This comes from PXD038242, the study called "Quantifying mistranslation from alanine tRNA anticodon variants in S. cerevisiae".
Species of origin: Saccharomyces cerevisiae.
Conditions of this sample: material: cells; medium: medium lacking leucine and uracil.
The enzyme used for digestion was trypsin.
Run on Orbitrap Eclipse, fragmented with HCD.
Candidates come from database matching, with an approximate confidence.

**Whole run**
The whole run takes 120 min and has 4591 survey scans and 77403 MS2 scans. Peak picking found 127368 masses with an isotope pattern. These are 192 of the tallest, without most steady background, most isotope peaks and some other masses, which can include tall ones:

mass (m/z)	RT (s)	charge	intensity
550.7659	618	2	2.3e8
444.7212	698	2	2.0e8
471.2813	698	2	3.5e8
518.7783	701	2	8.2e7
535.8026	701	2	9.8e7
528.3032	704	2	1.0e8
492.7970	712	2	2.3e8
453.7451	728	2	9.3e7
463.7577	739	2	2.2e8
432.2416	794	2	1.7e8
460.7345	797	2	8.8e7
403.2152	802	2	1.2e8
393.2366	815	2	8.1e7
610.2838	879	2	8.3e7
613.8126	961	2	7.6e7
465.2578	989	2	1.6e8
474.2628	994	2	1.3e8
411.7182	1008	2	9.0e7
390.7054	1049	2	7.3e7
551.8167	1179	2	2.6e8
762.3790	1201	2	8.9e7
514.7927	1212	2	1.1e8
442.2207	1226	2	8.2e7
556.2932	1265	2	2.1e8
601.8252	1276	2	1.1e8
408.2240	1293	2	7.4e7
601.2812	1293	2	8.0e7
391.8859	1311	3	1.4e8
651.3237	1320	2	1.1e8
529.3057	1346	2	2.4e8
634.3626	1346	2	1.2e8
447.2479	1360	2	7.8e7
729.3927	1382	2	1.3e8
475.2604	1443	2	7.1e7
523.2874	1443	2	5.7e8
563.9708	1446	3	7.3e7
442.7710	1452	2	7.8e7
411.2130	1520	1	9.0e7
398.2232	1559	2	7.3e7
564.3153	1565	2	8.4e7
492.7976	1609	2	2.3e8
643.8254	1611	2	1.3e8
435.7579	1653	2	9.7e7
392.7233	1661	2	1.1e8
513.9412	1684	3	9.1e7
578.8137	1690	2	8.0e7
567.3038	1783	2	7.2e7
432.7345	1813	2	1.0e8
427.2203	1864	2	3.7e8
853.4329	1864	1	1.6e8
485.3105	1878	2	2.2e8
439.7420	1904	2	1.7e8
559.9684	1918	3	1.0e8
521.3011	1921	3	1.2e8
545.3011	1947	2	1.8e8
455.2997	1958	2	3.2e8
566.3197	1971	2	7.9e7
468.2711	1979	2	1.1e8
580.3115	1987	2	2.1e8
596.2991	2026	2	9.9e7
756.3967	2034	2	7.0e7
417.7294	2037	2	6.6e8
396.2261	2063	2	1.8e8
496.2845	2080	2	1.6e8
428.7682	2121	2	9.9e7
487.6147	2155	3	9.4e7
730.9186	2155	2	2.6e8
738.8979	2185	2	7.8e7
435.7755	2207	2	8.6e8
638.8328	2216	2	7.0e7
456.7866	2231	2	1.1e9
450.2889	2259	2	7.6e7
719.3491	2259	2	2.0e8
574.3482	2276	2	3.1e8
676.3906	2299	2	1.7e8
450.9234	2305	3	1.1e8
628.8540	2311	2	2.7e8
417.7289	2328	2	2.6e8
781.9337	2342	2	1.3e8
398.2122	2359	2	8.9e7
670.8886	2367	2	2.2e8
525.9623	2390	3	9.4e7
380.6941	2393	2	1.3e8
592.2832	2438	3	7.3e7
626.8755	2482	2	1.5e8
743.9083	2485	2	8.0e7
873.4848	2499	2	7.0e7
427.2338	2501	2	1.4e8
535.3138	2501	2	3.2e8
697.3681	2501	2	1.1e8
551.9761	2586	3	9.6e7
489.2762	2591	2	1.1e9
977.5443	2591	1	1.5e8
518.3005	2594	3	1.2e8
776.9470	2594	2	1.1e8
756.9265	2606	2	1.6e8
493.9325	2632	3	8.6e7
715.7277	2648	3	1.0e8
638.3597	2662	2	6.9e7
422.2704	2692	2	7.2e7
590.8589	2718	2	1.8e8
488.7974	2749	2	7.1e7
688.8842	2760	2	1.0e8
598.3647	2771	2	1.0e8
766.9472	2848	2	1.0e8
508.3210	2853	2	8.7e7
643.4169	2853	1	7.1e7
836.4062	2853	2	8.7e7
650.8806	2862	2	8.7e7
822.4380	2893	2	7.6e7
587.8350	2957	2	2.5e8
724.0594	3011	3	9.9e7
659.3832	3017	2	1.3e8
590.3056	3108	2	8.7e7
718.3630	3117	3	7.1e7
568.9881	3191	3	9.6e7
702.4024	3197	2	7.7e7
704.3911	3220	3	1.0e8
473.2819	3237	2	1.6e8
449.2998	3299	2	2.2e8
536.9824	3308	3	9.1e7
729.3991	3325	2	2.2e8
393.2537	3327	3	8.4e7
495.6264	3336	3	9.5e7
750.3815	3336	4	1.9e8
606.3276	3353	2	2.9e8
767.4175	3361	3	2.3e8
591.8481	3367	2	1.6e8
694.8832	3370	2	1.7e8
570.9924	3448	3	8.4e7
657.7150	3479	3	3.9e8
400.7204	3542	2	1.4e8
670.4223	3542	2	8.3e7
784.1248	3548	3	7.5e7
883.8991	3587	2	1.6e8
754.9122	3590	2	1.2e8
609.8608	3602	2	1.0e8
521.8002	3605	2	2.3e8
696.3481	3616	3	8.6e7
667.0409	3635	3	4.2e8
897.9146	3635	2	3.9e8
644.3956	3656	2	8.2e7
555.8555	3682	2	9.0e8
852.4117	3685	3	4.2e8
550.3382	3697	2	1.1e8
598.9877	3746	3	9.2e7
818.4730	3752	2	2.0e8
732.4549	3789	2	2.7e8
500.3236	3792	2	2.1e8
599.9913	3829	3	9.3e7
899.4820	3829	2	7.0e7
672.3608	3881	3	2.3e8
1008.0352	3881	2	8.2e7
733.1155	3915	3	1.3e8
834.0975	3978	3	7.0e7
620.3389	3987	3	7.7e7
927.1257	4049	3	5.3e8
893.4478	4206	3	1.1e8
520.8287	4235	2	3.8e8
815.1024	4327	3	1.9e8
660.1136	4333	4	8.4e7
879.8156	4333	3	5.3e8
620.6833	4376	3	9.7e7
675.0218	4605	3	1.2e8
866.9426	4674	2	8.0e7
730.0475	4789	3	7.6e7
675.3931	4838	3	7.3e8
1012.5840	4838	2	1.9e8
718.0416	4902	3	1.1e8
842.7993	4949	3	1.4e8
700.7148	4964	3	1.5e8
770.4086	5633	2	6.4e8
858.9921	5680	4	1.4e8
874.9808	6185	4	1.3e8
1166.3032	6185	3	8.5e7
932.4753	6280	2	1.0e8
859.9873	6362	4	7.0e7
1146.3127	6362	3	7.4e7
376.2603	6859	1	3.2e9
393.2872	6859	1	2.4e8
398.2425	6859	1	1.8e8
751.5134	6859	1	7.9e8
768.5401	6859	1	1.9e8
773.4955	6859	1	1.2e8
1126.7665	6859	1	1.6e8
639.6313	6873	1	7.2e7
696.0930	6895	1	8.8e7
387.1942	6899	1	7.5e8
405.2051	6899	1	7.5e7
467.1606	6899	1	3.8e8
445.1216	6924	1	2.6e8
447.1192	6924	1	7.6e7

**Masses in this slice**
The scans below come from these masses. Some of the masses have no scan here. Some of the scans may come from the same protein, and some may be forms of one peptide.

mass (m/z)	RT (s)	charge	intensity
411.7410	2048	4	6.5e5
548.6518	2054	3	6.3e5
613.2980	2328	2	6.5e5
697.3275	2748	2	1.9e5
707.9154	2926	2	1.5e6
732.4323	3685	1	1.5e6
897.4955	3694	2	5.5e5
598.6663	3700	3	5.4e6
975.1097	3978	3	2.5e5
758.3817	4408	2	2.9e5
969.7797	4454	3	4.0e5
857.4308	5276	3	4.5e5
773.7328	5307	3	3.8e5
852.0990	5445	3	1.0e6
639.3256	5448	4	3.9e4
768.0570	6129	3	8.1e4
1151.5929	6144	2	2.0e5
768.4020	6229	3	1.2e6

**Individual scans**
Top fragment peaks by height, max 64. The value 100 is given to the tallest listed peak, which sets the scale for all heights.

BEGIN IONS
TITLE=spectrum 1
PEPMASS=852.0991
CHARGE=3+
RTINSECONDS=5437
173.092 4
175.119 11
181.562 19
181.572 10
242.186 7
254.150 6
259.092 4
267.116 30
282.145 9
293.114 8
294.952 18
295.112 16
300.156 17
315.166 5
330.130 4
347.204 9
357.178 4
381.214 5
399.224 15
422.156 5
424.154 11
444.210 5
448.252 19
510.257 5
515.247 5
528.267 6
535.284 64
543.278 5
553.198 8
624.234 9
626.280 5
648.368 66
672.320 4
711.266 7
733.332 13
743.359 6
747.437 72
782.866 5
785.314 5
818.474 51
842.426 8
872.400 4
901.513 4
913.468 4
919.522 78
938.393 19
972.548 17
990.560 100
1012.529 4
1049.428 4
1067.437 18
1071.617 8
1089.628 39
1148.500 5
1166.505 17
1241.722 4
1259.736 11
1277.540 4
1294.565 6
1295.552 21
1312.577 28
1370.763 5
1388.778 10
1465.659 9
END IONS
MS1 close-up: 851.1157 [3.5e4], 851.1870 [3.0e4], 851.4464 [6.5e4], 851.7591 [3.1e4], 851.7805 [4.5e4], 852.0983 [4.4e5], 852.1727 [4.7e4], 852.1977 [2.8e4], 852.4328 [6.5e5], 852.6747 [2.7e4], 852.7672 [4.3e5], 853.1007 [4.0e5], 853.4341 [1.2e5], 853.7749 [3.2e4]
Labelled peaks: 173.092: int. AT, 175.119: y(1)+, 259.092: int. EE, 267.116: a(2)+, 282.145: int. K[+42.0106]E-H2O, 293.114: int. YE, 295.112: b(2)+, 300.156: int. K[+42.0106]E, 315.166: int. SGK[+42.0106], 330.130: int. EEA, 347.204: y(3)+, 357.178: int. GK[+42.0106]E, 381.214: int. K[+42.0106]EV-H2O, 399.224: int. K[+42.0106]EV, 422.156: int. YEE, 424.154: b(3)+, 444.210: int. SGK[+42.0106]E, 448.252: y(4)+, 528.267: int. K[+42.0106]EVE, 535.284: y(5)+, 553.198: b(4)+, 624.234: b(5)+, 648.368: y(6)+, 711.266: b(6)+, 733.332: b(12)++, 747.437: y(7)+, 782.866: b(13)++, 818.474: y(8)+, 901.513: y(9)-H2O+, 919.522: y(9)+, 938.393: b(8)+, 972.548: y(10)-H2O+, 990.560: y(10)+, 1049.428: b(9)-H2O+, 1067.437: b(9)+, 1071.617: y(11)-H2O+, 1089.628: y(11)+, 1148.500: b(10)-H2O+, 1166.505: b(10)+, 1241.722: y(12)-H2O+, 1259.736: y(12)+, 1277.540: b(11)-H2O+, 1295.552: b(11)+, 1370.763: y(13)-H2O+, 1388.778: y(13)+, 1465.659: b(12)+
Call: MYEEASGK[+42.0106]EVEK[+42.0106]VATAVLSTTAR (highly likely)
From: 26S proteasome regulatory subunit RPN2 (RPN2, P32565)

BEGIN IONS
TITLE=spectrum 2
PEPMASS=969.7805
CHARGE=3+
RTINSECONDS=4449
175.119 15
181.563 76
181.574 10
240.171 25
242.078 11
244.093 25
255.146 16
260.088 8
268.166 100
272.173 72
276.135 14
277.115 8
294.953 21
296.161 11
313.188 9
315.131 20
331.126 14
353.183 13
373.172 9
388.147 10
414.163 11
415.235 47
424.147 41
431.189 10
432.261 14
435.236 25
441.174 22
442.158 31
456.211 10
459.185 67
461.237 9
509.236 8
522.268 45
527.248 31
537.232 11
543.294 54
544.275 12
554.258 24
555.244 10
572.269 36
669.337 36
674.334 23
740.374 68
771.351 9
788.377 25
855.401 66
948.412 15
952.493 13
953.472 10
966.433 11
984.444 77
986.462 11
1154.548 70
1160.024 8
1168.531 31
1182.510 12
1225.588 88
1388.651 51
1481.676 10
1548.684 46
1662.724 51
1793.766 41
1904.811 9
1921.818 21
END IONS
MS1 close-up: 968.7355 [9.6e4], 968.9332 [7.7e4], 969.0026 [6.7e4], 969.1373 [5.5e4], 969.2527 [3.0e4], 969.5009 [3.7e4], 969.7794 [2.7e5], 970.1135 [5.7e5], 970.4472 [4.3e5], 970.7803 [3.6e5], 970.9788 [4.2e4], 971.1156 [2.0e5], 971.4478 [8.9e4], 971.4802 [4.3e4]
Labelled peaks: 175.119: y(1)+, 240.171: int. PK[+42.0106]-CO, 242.078: b(3)-H2O+, 244.093: int. DQ, 255.146: y(2)-NH3+, 260.088: b(3)+, 268.166: int. PK[+42.0106], 272.173: y(2)+, 276.135: int. FQ, 313.188: int. QAI, 315.131: int. DQA, 331.126: int. SDQ, 388.147: b(4)+, 415.235: int. PK[+42.0106]F, 431.189: a(5)+, 435.236: y(3)+, 441.174: b(5)-H2O+, 442.158: b(5)-NH3+, 459.185: b(5)+, 522.268: y(4)+, 543.294: int. PK[+42.0106]FQ, 544.275: a(6)+, 554.258: b(6)-H2O+, 555.244: b(6)-NH3+, 572.269: b(6)+, 669.337: y(5)+, 674.334: int. PK[+42.0106]FQM, 740.374: y(6)+, 788.377: int. PK[+42.0106]FQMN, 855.401: y(7)+, 966.433: y(8)-H2O+, 984.444: y(8)+, 1154.548: y(9)+, 1160.024: y(18)-NH3++, 1168.531: y(18)++, 1225.588: y(10)+, 1388.651: y(11)+, 1548.684: y(12)+, 1662.724: y(13)+, 1793.766: y(14)+, 1904.811: y(15)-NH3+, 1921.818: y(15)+
Call: GSDQAIPK[+42.0106]FQMNC[+57.0215]YAK[+42.0106]EDAFSYPR (highly likely)
From: 26S proteasome regulatory subunit RPN2 (RPN2, P32565)

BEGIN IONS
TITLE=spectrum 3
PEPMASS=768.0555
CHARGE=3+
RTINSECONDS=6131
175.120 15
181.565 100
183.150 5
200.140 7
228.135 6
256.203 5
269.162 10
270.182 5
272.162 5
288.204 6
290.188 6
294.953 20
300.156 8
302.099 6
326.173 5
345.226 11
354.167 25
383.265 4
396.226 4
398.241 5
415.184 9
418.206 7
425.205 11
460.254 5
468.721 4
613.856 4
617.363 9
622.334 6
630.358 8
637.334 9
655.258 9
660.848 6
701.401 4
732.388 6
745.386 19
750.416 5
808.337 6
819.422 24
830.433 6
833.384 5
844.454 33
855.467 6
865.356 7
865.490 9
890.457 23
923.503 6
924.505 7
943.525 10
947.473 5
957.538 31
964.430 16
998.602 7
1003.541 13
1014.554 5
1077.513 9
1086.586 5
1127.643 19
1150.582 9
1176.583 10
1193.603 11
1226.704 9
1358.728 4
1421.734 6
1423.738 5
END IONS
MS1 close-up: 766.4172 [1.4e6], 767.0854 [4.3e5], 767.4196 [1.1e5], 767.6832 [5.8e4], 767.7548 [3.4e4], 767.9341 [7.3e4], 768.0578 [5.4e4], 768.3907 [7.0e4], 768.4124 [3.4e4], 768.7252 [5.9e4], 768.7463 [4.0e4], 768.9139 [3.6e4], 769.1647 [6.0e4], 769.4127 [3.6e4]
Labelled peaks: 175.120: y(1)+, 272.162: int. LAS, 288.204: y(2)+, 300.156: int. LAD, 302.099: int. ADD, 326.173: a(3)+, 354.167: b(3)+, 415.184: int. LADD, 425.205: b(4)+, 617.363: y(5)+, 655.258: b(6)+, 660.848: y(11)++, 732.388: y(6)+, 819.422: y(7)+, 890.457: y(8)+, 1003.541: y(9)+, 1086.586: y(10)-CH4SO+, 1150.582: y(10)+, 1421.734: y(12)+
Call: [-17.0265]-QELADDLITK[+42.0106]M[+15.9949]LASDESLLR (almost certain)
From: 26S proteasome regulatory subunit RPN2 (RPN2, P32565)

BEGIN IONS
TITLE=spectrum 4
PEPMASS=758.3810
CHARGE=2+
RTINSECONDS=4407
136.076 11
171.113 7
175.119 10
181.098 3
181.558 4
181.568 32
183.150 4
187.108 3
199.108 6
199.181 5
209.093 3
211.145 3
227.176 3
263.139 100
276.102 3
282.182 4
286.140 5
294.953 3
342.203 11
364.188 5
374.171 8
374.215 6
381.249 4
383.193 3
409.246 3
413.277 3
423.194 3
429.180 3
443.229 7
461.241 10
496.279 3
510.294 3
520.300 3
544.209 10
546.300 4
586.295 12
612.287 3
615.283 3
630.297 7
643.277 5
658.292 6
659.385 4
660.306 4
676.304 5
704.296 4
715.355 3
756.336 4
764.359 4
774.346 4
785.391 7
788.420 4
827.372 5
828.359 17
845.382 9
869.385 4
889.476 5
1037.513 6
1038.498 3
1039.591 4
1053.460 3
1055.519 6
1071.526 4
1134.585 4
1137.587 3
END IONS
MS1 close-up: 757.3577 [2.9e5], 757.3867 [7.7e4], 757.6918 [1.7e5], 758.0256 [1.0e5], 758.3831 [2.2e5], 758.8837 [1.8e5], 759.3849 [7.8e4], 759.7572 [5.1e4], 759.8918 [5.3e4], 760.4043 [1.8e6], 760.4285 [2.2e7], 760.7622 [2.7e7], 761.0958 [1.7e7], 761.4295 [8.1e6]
Labelled peaks: 171.113: int. PT-CO, 181.098: int. PT-H2O, 183.150: int. PL-CO, 199.108: int. PT, 211.145: int. PL, 263.139: y(2)+, 276.102: b(2)+, 282.182: int. APL, 286.140: int. K[+42.0106]D, 364.188: y(3)+, 409.246: int. PLPT, 423.194: b(7)++, 429.180: b(3)-NH3+, 443.229: y(4)-H2O+, 461.241: y(4)+, 544.209: b(4)-NH3+, 643.277: b(5)-NH3+, 660.306: b(5)+, 756.336: b(6)-H2O+, 774.346: b(6)+, 827.372: b(7)-H2O+, 828.359: b(7)-NH3+, 845.382: b(7)+, 1037.513: b(9)-H2O+, 1038.498: b(9)-NH3+, 1055.519: b(9)+
Call: QM[+15.9949]K[+42.0106]DVNAPLPTPF (almost certain)
From: 26S proteasome regulatory subunit RPN2 (RPN2, P32565)

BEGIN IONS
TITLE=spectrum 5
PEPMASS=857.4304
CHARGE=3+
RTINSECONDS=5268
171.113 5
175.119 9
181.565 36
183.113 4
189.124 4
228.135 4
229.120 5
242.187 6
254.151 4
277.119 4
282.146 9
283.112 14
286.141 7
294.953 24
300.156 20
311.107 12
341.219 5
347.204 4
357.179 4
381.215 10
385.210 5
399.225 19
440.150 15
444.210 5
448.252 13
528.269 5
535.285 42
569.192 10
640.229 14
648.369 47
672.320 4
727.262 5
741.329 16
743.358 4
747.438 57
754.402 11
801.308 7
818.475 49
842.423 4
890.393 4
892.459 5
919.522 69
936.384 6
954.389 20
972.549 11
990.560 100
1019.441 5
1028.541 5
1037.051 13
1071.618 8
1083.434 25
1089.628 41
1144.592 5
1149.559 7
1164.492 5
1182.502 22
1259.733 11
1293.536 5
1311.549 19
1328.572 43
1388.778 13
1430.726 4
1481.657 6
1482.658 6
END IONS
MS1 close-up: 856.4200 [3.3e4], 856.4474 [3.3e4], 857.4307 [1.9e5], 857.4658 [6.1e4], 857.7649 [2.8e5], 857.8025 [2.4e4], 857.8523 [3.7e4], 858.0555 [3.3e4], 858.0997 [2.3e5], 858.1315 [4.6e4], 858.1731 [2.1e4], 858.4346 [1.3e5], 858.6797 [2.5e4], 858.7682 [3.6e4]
Against scan 1, the neutral mass is about 15.99 Da heavier. Shared peaks include scan 1's y(6)+, y(7)+, y(8)+, y(9)+, y(10)+, y(11)+, y(12)+ and y(13)+. Moved by the same mass: that scan's b(2)+ to 311.107, b(3)+ to 440.150, b(4)+ to 569.192, b(5)+ to 640.229, b(6)+ to 727.262.
Labelled peaks: 171.113: int. VA, 175.119: y(1)+, 228.135: int. GK[+42.0106], 229.120: int. EV, 282.146: int. K[+42.0106]E-H2O, 283.112: a(2)+, 300.156: int. K[+42.0106]E, 311.107: b(2)+, 341.219: int. K[+42.0106]VA, 347.204: y(3)+, 357.179: int. GK[+42.0106]E, 381.215: int. K[+42.0106]EV-H2O, 399.225: int. K[+42.0106]EV, 440.150: b(3)+, 444.210: int. SGK[+42.0106]E, 448.252: y(4)+, 528.269: int. K[+42.0106]EVE, 535.285: y(5)+, 569.192: b(4)+, 640.229: b(5)+, 648.369: y(6)+, 727.262: b(6)+, 741.329: b(12)++, 747.438: y(7)+, 818.475: y(8)+, 890.393: b(8)-CH4SO+, 919.522: y(9)+, 936.384: b(8)-H2O+, 954.389: b(8)+, 972.549: y(10)-H2O+, 990.560: y(10)+, 1019.441: b(9)-CH4SO+, 1071.618: y(11)-H2O+, 1083.434: b(9)+, 1089.628: y(11)+, 1164.492: b(10)-H2O+, 1182.502: b(10)+, 1259.733: y(12)+, 1293.536: b(11)-H2O+, 1311.549: b(11)+, 1388.778: y(13)+, 1481.657: b(12)+, 1482.658: b(12)+ 13C
Call: M[+15.9949]YEEASGK[+42.0106]EVEK[+42.0106]VATAVLSTTAR (highly likely)
From: 26S proteasome regulatory subunit RPN2 (RPN2, P32565)

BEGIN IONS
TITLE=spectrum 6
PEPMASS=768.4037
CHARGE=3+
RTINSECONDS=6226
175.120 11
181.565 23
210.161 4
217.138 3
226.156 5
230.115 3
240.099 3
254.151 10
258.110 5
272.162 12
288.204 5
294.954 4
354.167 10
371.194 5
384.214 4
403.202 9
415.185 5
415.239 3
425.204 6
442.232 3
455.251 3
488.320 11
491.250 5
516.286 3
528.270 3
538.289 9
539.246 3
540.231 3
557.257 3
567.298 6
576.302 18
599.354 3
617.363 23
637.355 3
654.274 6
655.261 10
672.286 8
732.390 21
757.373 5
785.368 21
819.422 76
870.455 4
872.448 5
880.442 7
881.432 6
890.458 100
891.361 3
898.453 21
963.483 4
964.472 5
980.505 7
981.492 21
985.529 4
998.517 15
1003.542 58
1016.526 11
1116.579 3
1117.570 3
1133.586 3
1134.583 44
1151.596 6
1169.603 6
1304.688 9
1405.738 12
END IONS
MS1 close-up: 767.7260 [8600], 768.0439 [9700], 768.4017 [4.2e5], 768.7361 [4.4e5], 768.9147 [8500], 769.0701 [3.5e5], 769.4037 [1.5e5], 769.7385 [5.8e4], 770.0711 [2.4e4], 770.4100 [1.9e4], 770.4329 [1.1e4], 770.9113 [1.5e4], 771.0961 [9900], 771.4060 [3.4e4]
Against scan 3, this peptide measures about 1.04 Da heavier. The peaks in common include that scan's y(1)+, y(2)+, y(5)+, y(6)+, y(7)+, y(8)+ and y(9)+.
Labelled peaks: 175.120: y(1)+, 230.115: a(2)+, 240.099: b(2)-H2O+, 254.151: int. TK[+42.0106]-H2O, 258.110: b(2)+, 272.162: int. TK[+42.0106], 288.204: y(2)+, 354.167: b(3)-NH3+, 371.194: b(3)+, 403.202: int. TK[+42.0106]M, 415.185: int. LADD, 415.239: int. K[+42.0106]ML, 425.204: b(4)-NH3+, 442.232: b(4)+, 488.320: y(4)+, 516.286: int. ITK[+42.0106]M, 539.246: b(5)-H2O+, 540.231: b(5)-NH3+, 557.257: b(5)+, 576.302: b(10)-H2O++, 599.354: y(5)-H2O+, 617.363: y(5)+, 654.274: b(6)-H2O+, 655.261: b(6)-NH3+, 672.286: b(6)+, 732.390: y(6)+, 757.373: a(7)+, 785.368: b(7)+, 819.422: y(7)+, 870.455: a(8)+, 872.448: y(8)-H2O+, 880.442: b(8)-H2O+, 881.432: b(8)-NH3+, 890.458: y(8)+, 898.453: b(8)+, 981.492: b(9)-H2O+, 985.529: y(9)-H2O+, 1003.542: y(9)+, 1116.579: y(10)-H2O+, 1134.583: y(10)+, 1151.596: b(10)-H2O+, 1169.603: b(10)+, 1304.688: y(11)+, 1405.738: y(12)+
Call: QELADDLITK[+42.0106]MLASDESLLR (almost certain)
From: 26S proteasome regulatory subunit RPN2 (RPN2, P32565)

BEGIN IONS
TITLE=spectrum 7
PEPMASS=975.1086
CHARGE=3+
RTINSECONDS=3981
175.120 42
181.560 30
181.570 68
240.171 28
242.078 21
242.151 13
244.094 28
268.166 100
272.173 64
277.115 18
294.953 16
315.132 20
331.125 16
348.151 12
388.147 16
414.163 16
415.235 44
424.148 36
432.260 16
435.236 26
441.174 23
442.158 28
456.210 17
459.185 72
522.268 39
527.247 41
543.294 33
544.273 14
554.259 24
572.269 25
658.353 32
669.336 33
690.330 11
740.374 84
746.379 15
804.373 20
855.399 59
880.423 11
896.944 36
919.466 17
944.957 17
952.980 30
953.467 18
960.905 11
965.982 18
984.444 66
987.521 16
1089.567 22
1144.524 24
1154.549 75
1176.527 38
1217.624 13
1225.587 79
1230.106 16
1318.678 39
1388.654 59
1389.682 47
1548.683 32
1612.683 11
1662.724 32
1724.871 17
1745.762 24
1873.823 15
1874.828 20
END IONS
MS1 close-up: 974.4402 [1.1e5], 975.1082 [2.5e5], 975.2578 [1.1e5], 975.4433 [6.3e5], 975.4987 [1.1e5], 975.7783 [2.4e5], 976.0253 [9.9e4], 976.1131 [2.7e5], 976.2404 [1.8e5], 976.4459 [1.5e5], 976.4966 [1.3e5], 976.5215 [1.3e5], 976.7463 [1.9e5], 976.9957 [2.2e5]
Relative to scan 2, the neutral mass is about 15.98 Da heavier. Recurring here: scan 2's y(6)+, y(7)+, y(8)+, y(9)+, y(10)+, y(11)+, y(12)+ and y(13)+. Moved by the same mass, divided by the ion's charge: that scan's y(18)++ to 1176.527.
Labelled peaks: 175.120: y(1)+, 240.171: int. PK[+42.0106]-CO, 242.078: b(3)-H2O+, 242.151: int. AK[+42.0106], 244.094: int. DQ, 268.166: int. PK[+42.0106], 272.173: y(2)+, 315.132: int. DQA, 331.125: int. SDQ, 388.147: b(4)+, 415.235: int. PK[+42.0106]F, 435.236: y(3)+, 441.174: b(5)-H2O+, 442.158: b(5)-NH3+, 459.185: b(5)+, 522.268: y(4)+, 543.294: int. PK[+42.0106]FQ, 544.273: a(6)+, 554.259: b(6)-H2O+, 572.269: b(6)+, 669.336: y(5)+, 690.330: int. PK[+42.0106]FQM[+15.9949], 740.374: y(6)+, 804.373: int. PK[+42.0106]FQM[+15.9949]N, 855.399: y(7)+, 960.905: y(15)-NH3++, 984.444: y(8)+, 1144.524: y(18)-CH4SO++, 1154.549: y(9)+, 1176.527: y(18)++, 1225.587: y(10)+, 1388.654: y(11)+, 1548.683: y(12)+, 1662.724: y(13)+, 1745.762: y(14)-CH4SO+, 1873.823: y(15)-CH4SO+, 1874.828: y(15)-CH4SO+ 13C
Call: GSDQAIPK[+42.0106]FQM[+15.9949]NC[+57.0215]YAK[+42.0106]EDAFSYPR (highly likely)
From: 26S proteasome regulatory subunit RPN2 (RPN2, P32565)

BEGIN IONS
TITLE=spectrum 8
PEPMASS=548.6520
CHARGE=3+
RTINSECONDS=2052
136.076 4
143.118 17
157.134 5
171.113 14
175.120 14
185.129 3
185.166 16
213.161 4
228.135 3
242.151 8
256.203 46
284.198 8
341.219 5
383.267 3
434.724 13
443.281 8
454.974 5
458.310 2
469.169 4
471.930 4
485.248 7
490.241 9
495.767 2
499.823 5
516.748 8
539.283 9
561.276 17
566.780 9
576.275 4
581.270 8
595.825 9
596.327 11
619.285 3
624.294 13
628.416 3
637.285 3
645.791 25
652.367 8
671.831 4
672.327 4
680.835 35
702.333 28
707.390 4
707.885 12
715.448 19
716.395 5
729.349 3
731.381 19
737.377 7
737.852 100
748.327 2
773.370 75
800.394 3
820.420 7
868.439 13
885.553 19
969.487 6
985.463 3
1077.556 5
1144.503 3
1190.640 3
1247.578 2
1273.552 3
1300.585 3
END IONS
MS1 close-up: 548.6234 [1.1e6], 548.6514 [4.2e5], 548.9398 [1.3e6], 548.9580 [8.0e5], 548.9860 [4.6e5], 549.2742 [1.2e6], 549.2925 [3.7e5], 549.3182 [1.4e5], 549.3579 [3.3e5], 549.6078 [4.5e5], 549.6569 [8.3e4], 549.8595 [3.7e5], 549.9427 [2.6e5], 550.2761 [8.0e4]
Labelled peaks: 143.118: imm(K(ac)), 175.120: y(1)+, 185.166: a(2)+, 213.161: b(2)+, 341.219: b(3)+, 495.767: y(8)++, 539.283: y(9)++, 595.825: y(10)++, 596.327: y(5)+, 652.367: y(11)++, 707.390: y(12)-H2O++, 707.885: y(12)-NH3++, 716.395: y(12)++, 820.420: y(7)+, 1077.556: y(9)+, 1190.640: y(10)+
Call: IVQLLSK[+42.0106]SHNAHVR (almost certain)
From: 26S proteasome regulatory subunit RPN2 (RPN2, P32565)

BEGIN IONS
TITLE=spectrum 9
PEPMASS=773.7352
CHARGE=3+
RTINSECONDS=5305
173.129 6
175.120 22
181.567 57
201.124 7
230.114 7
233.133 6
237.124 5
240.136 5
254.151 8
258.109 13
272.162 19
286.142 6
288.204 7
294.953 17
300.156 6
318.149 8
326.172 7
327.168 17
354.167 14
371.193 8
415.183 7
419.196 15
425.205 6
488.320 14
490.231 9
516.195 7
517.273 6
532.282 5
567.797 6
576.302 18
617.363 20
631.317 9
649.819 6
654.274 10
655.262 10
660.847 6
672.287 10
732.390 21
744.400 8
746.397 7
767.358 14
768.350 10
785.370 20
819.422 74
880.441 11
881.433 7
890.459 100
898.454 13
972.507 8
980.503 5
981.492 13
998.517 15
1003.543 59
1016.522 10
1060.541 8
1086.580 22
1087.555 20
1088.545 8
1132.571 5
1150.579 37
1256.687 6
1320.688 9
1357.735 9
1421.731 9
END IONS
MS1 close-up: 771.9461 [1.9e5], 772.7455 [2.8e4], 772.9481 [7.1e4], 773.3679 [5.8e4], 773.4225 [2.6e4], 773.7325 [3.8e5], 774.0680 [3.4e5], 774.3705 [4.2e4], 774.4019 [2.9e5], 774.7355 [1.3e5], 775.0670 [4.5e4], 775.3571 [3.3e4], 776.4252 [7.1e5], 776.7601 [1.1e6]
Relative to scan 6, this peptide measures about 15.99 Da heavier. Recurring here: that scan's y(1)+, y(2)+, y(4)+, y(5)+, y(6)+, y(7)+, y(8)+ and y(9)+. Shifted by that mass: that scan's y(10)+ to 1150.579, y(11)+ to 1320.688, y(12)+ to 1421.731.
Labelled peaks: 173.129: int. SL-CO, 175.120: y(1)+, 201.124: int. SL, 230.114: a(2)+, 254.151: int. TK[+42.0106]-H2O, 258.109: b(2)+, 272.162: int. TK[+42.0106], 288.204: y(2)+, 300.156: int. LAD, 318.149: int. K[+42.0106]M[+15.9949], 354.167: b(3)-NH3+, 371.193: b(3)+, 415.183: int. LADD, 419.196: int. TK[+42.0106]M[+15.9949], 425.205: b(4)-NH3+, 488.320: y(4)+, 532.282: int. ITK[+42.0106]M[+15.9949], 576.302: b(10)-H2O++, 617.363: y(5)+, 649.819: b(11)-H2O++, 654.274: b(6)-H2O+, 655.262: b(6)-NH3+, 660.847: y(11)++, 672.287: b(6)+, 732.390: y(6)+, 767.358: b(7)-H2O+, 768.350: b(7)-NH3+, 785.370: b(7)+, 819.422: y(7)+, 880.441: b(8)-H2O+, 881.433: b(8)-NH3+, 890.459: y(8)+, 898.454: b(8)+, 981.492: b(9)-H2O+, 1003.543: y(9)+, 1086.580: y(10)-CH4SO+, 1087.555: y(19)-NH3++, 1132.571: y(10)-H2O+, 1150.579: y(10)+, 1256.687: y(11)-CH4SO+, 1320.688: y(11)+, 1357.735: y(12)-CH4SO+, 1421.731: y(12)+
Call: QELADDLITK[+42.0106]M[+15.9949]LASDESLLR (almost certain)
From: 26S proteasome regulatory subunit RPN2 (RPN2, P32565)

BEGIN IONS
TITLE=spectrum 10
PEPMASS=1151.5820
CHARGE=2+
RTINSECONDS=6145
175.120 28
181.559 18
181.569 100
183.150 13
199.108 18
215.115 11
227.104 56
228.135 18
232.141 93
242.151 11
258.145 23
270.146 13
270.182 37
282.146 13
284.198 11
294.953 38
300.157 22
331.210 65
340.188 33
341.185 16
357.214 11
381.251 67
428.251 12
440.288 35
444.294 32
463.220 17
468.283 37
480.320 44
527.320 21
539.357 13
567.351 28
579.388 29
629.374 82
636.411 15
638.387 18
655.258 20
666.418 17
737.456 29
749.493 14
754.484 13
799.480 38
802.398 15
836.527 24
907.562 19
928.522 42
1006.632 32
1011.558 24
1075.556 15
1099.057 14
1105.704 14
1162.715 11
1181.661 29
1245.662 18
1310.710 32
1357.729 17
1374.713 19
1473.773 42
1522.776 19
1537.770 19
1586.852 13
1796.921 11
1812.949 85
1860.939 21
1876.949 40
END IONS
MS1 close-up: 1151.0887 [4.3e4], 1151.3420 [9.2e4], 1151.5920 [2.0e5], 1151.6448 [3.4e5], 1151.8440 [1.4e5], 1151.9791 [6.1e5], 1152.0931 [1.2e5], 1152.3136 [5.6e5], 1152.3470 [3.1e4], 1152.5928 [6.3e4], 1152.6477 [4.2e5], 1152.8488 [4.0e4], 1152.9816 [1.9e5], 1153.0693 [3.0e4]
Labelled peaks: 175.120: y(1)+, 655.258: b(6)+, 802.398: y(7)-NH3+, 1357.729: y(12)-CH4SO+, 1860.939: y(16)-NH3+
Call: [-17.0265]-QELADDLITK[+42.0106]M[+15.9949]LASDESLLR (about even)
From: 26S proteasome regulatory subunit RPN2 (RPN2, P32565), if the peptide is right

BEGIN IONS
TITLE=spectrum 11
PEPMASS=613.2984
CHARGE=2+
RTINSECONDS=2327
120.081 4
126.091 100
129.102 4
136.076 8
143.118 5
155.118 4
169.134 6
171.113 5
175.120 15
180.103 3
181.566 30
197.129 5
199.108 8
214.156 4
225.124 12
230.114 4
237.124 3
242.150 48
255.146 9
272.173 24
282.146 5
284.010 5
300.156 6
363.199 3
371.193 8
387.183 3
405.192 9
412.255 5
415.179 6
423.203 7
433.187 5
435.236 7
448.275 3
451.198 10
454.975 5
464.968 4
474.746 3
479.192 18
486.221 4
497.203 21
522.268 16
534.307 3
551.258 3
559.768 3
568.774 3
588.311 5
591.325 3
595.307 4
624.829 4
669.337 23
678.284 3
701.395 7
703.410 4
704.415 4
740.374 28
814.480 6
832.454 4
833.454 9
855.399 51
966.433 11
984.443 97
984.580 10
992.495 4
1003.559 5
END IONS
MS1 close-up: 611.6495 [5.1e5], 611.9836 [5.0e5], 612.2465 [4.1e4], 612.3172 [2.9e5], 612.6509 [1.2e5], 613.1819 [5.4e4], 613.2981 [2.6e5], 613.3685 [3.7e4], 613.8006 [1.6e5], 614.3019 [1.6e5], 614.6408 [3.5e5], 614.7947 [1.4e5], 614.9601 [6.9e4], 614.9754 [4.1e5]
Compared with scan 2, the neutral mass is about 1681.74 Da lighter. Shared peaks include scan 2's y(1)+, y(2)+, y(3)+, y(4)+, y(5)+, y(6)+, y(7)+ and y(8)+.
Labelled peaks: 120.081: imm(F), 126.091: imm(K(ac)-NH3), 136.076: imm(Y), 143.118: imm(K(ac)), 175.120: y(1)+, 214.156: a(2)+, 225.124: b(2)-NH3+, 242.150: b(2)+, 255.146: y(2)-NH3+, 272.173: y(2)+, 282.146: int. K[+42.0106]E-H2O, 300.156: int. K[+42.0106]E, 371.193: b(3)+, 435.236: y(3)+, 486.221: b(4)+, 522.268: y(4)+, 568.774: y(9)-H2O++, 669.337: y(5)+, 740.374: y(6)+, 855.399: y(7)+, 966.433: y(8)-H2O+, 984.443: y(8)+
Call: AK[+42.0106]EDAFSYPR (almost certain)
From: 26S proteasome regulatory subunit RPN2 (RPN2, P32565)

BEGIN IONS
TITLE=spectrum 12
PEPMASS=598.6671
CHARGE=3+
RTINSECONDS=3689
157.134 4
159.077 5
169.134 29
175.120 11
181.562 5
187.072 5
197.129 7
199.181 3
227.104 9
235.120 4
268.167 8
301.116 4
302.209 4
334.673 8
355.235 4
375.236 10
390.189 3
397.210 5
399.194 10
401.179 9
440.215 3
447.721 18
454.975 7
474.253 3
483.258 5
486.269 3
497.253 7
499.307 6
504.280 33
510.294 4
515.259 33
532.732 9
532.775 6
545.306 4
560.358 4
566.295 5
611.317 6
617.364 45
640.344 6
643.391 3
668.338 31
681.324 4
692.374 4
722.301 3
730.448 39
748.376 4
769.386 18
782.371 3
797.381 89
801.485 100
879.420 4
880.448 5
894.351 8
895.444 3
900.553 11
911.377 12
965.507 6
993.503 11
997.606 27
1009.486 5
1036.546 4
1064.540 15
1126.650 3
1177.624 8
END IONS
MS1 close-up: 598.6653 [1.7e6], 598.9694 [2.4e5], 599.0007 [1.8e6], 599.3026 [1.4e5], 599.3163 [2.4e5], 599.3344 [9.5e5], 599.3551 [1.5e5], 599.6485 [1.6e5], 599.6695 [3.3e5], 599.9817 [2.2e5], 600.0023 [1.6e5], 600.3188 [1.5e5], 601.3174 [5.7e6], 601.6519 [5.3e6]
Labelled peaks: 169.134: int. PV-CO, 175.120: y(1)+, 197.129: int. PV, 227.104: int. EP, 268.167: int. PK[+42.0106], 334.673: b(5)++, 375.236: y(3)+, 390.189: b(6)-H2O++, 397.210: int. EPK[+42.0106], 399.194: b(6)++, 401.179: b(3)+, 447.721: b(7)++, 486.269: y(4)-H2O+, 497.253: b(8)++, 499.307: y(9)++, 504.280: y(4)+, 532.775: b(9)++, 617.364: y(5)+, 640.344: a(5)+, 668.338: b(5)+, 730.448: y(6)+, 769.386: a(6)+, 797.381: b(6)+, 801.485: y(7)+, 900.553: y(8)+, 965.507: a(8)+, 993.503: b(8)+, 997.606: y(9)+, 1036.546: a(9)+, 1064.540: b(9)+, 1126.650: y(10)+, 1177.624: b(10)+
Call: DREPK[+42.0106]EPVALIETVR (almost certain)
From: 26S proteasome regulatory subunit RPN2 (RPN2, P32565)

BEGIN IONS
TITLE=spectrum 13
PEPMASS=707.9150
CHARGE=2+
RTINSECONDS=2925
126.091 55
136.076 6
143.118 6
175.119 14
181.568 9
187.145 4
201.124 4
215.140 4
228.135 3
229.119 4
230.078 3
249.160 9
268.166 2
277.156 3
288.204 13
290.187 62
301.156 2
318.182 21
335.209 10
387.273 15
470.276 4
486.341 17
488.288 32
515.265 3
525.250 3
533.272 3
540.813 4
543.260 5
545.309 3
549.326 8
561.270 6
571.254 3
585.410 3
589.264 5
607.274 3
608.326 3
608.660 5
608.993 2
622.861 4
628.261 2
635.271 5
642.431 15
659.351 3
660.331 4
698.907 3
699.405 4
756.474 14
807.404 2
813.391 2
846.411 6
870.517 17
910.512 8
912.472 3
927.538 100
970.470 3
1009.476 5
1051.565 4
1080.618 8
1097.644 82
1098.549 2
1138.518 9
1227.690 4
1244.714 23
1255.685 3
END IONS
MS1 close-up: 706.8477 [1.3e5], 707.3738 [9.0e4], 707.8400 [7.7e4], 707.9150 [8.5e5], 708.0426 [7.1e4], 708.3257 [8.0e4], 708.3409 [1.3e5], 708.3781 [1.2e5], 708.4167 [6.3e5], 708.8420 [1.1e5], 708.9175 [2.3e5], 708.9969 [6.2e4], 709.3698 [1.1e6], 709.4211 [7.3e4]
Labelled peaks: 126.091: imm(K(ac)-NH3), 143.118: a(1)+, 175.119: y(1)+, 228.135: int. K[+42.0106]G, 288.204: y(2)+, 290.187: a(2)+, 301.156: b(2)-NH3+, 318.182: b(2)+, 387.273: y(3)+, 470.276: b(3)-H2O+, 486.341: y(4)+, 488.288: b(3)+, 540.813: y(10)-NH3++, 545.309: b(4)+, 549.326: y(10)++, 585.410: y(5)+, 622.861: y(11)++, 642.431: y(6)+, 659.351: b(5)+, 698.907: parent-H2O++, 699.405: parent-NH3++, 756.474: y(7)+, 813.391: b(7)-NH3+, 870.517: y(8)+, 910.512: y(9)-NH3+, 927.538: y(9)+, 1080.618: y(10)-NH3+, 1097.644: y(10)+, 1227.690: y(11)-NH3+, 1244.714: y(11)+
Call: K[+42.0106]FK[+42.0106]GNNGVVVLR (highly likely)
From: 26S proteasome regulatory subunit RPN2 (RPN2, P32565)

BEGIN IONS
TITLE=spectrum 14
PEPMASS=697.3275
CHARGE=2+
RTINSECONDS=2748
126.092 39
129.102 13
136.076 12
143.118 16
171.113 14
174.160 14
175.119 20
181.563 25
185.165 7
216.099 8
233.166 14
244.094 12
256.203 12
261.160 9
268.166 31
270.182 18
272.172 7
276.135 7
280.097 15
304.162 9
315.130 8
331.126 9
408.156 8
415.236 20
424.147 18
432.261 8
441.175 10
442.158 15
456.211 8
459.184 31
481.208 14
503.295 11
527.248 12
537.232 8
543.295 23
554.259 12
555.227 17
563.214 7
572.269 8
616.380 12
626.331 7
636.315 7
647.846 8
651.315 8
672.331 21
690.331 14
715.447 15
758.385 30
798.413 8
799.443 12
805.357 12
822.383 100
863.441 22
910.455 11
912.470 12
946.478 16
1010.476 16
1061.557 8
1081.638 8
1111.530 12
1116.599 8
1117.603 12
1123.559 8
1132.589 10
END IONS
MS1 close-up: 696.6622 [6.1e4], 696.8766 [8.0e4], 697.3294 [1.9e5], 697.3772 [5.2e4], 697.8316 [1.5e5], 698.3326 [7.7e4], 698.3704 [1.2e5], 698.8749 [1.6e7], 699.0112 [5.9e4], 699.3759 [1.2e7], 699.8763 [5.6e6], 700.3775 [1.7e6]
Labelled peaks: 126.092: imm(K(ac)-NH3), 143.118: imm(K(ac)), 216.099: y(2)-CH4SO+, 280.097: y(2)+, 315.130: int. DQA, 331.126: int. SDQ, 408.156: y(3)+, 415.236: int. PK[+42.0106]F, 441.175: b(5)-H2O+, 442.158: b(5)-NH3+, 459.184: b(5)+, 543.295: int. PK[+42.0106]FQ, 554.259: b(6)-H2O+, 555.227: y(4)+, 572.269: b(6)+, 651.315: b(7)-H2O+, 690.331: int. PK[+42.0106]FQM[+15.9949], 758.385: y(6)-CH4SO+, 805.357: y(6)-NH3+, 822.383: y(6)+
Call: GSDQAIPK[+42.0106]FQM[+15.9949]N (highly likely)
From: 26S proteasome regulatory subunit RPN2 (RPN2, P32565)

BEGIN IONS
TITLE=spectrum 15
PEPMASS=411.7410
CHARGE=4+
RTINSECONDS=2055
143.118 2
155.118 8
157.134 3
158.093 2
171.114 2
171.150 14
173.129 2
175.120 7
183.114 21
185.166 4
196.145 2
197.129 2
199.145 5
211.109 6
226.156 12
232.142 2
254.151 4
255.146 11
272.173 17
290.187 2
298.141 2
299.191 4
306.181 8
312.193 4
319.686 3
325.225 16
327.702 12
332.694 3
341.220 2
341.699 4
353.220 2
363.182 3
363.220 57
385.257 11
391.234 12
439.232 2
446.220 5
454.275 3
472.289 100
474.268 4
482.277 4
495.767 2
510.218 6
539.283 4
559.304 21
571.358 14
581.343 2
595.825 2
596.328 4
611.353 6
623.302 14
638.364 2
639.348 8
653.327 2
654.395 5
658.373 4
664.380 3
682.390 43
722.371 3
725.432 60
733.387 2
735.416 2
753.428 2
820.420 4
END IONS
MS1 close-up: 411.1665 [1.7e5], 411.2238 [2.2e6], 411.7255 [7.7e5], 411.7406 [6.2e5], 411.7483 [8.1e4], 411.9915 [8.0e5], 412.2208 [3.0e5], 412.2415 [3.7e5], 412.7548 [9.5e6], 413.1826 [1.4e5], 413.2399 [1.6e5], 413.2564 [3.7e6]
The same neutral mass as scan 8, in a different charge state and at about the same time. Recurring here: scan 8's b(3)+, y(1)+, y(5)+, y(7)+, y(8)++, y(9)++ and y(10)++.
Labelled peaks: 143.118: imm(K(ac)), 158.093: y(1)-NH3+, 175.120: y(1)+, 185.166: a(2)+, 341.220: b(3)+, 495.767: y(8)++, 539.283: y(9)++, 595.825: y(10)++, 596.328: y(5)+, 733.387: y(6)+, 735.416: b(13)++, 820.420: y(7)+
Call: IVQLLSK[+42.0106]SHNAHVR (highly likely)
From: 26S proteasome regulatory subunit RPN2 (RPN2, P32565)

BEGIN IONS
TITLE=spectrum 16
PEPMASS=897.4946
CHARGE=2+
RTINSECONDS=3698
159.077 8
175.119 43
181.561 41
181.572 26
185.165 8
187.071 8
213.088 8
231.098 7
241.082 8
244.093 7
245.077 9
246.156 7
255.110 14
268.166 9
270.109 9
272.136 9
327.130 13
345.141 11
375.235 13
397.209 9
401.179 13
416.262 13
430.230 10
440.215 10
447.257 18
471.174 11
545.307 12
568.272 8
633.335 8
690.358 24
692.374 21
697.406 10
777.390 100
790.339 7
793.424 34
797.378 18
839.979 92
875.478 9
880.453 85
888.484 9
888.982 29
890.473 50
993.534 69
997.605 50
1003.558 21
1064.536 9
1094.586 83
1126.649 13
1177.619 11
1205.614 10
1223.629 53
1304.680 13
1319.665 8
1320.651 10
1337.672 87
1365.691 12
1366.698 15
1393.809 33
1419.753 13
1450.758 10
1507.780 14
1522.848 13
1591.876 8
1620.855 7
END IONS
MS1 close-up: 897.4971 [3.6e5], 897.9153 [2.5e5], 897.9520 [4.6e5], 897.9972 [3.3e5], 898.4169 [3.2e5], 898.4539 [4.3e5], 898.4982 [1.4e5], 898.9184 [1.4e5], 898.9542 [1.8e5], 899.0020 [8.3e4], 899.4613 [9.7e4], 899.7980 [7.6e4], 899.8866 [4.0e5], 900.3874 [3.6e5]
Same neutral mass as scan 12, at another charge and at about the same time. Shared peaks include scan 12's b(3)+, b(6)+, b(9)+, b(10)+, y(1)+, y(3)+, y(9)+ and y(10)+.
Labelled peaks: 175.119: y(1)+, 255.110: b(2)-NH3+, 268.166: int. PVA, 272.136: b(2)+, 375.235: y(3)+, 397.209: int. EPK[+42.0106], 401.179: b(3)+, 697.406: y(12)++, 797.378: b(6)+, 839.979: y(14)++, 888.484: parent-H2O++, 888.982: parent-NH3++, 997.605: y(9)+, 1064.536: b(9)+, 1126.649: y(10)+, 1177.619: b(10)+, 1393.809: y(12)+, 1419.753: b(12)+, 1522.848: y(13)+
Call: DREPK[+42.0106]EPVALIETVR (almost certain)
From: 26S proteasome regulatory subunit RPN2 (RPN2, P32565)

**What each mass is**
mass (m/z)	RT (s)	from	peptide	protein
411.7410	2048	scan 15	IVQLLSK[+42.0106]SHNAHVR	RPN2
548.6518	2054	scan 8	IVQLLSK[+42.0106]SHNAHVR	RPN2
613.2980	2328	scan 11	AK[+42.0106]EDAFSYPR	RPN2
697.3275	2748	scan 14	GSDQAIPK[+42.0106]FQM[+15.9949]N	RPN2
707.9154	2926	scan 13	K[+42.0106]FK[+42.0106]GNNGVVVLR	RPN2
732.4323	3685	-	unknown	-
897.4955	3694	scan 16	DREPK[+42.0106]EPVALIETVR	RPN2
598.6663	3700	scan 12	DREPK[+42.0106]EPVALIETVR	RPN2
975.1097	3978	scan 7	GSDQAIPK[+42.0106]FQM[+15.9949]NC[+57.0215]YAK[+42.0106]EDAFSYPR	RPN2
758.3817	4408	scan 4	QM[+15.9949]K[+42.0106]DVNAPLPTPF	RPN2
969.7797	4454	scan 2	GSDQAIPK[+42.0106]FQMNC[+57.0215]YAK[+42.0106]EDAFSYPR	RPN2
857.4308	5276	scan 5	M[+15.9949]YEEASGK[+42.0106]EVEK[+42.0106]VATAVLSTTAR	RPN2
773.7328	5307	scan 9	QELADDLITK[+42.0106]M[+15.9949]LASDESLLR	RPN2
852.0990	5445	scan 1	MYEEASGK[+42.0106]EVEK[+42.0106]VATAVLSTTAR	RPN2
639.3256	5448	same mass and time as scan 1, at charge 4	MYEEASGK[+42.0106]EVEK[+42.0106]VATAVLSTTAR	RPN2
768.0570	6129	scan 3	[-17.0265]-QELADDLITK[+42.0106]M[+15.9949]LASDESLLR	RPN2
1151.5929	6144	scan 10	[-17.0265]-QELADDLITK[+42.0106]M[+15.9949]LASDESLLR (uncertain)	RPN2, if the peptide is right
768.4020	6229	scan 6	QELADDLITK[+42.0106]MLASDESLLR	RPN2

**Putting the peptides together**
- Scans 1, 2, 3, 4, 5, 6, 7, 8, 9, 11, 12, 13, 14, 15 and 16: 9 peptides of 26S proteasome regulatory subunit RPN2 (RPN2, P32565). These scans cover residues 529-548, 605-618, 763-809 and 895-934 of its 945 residues. Scan 10 may belong here too.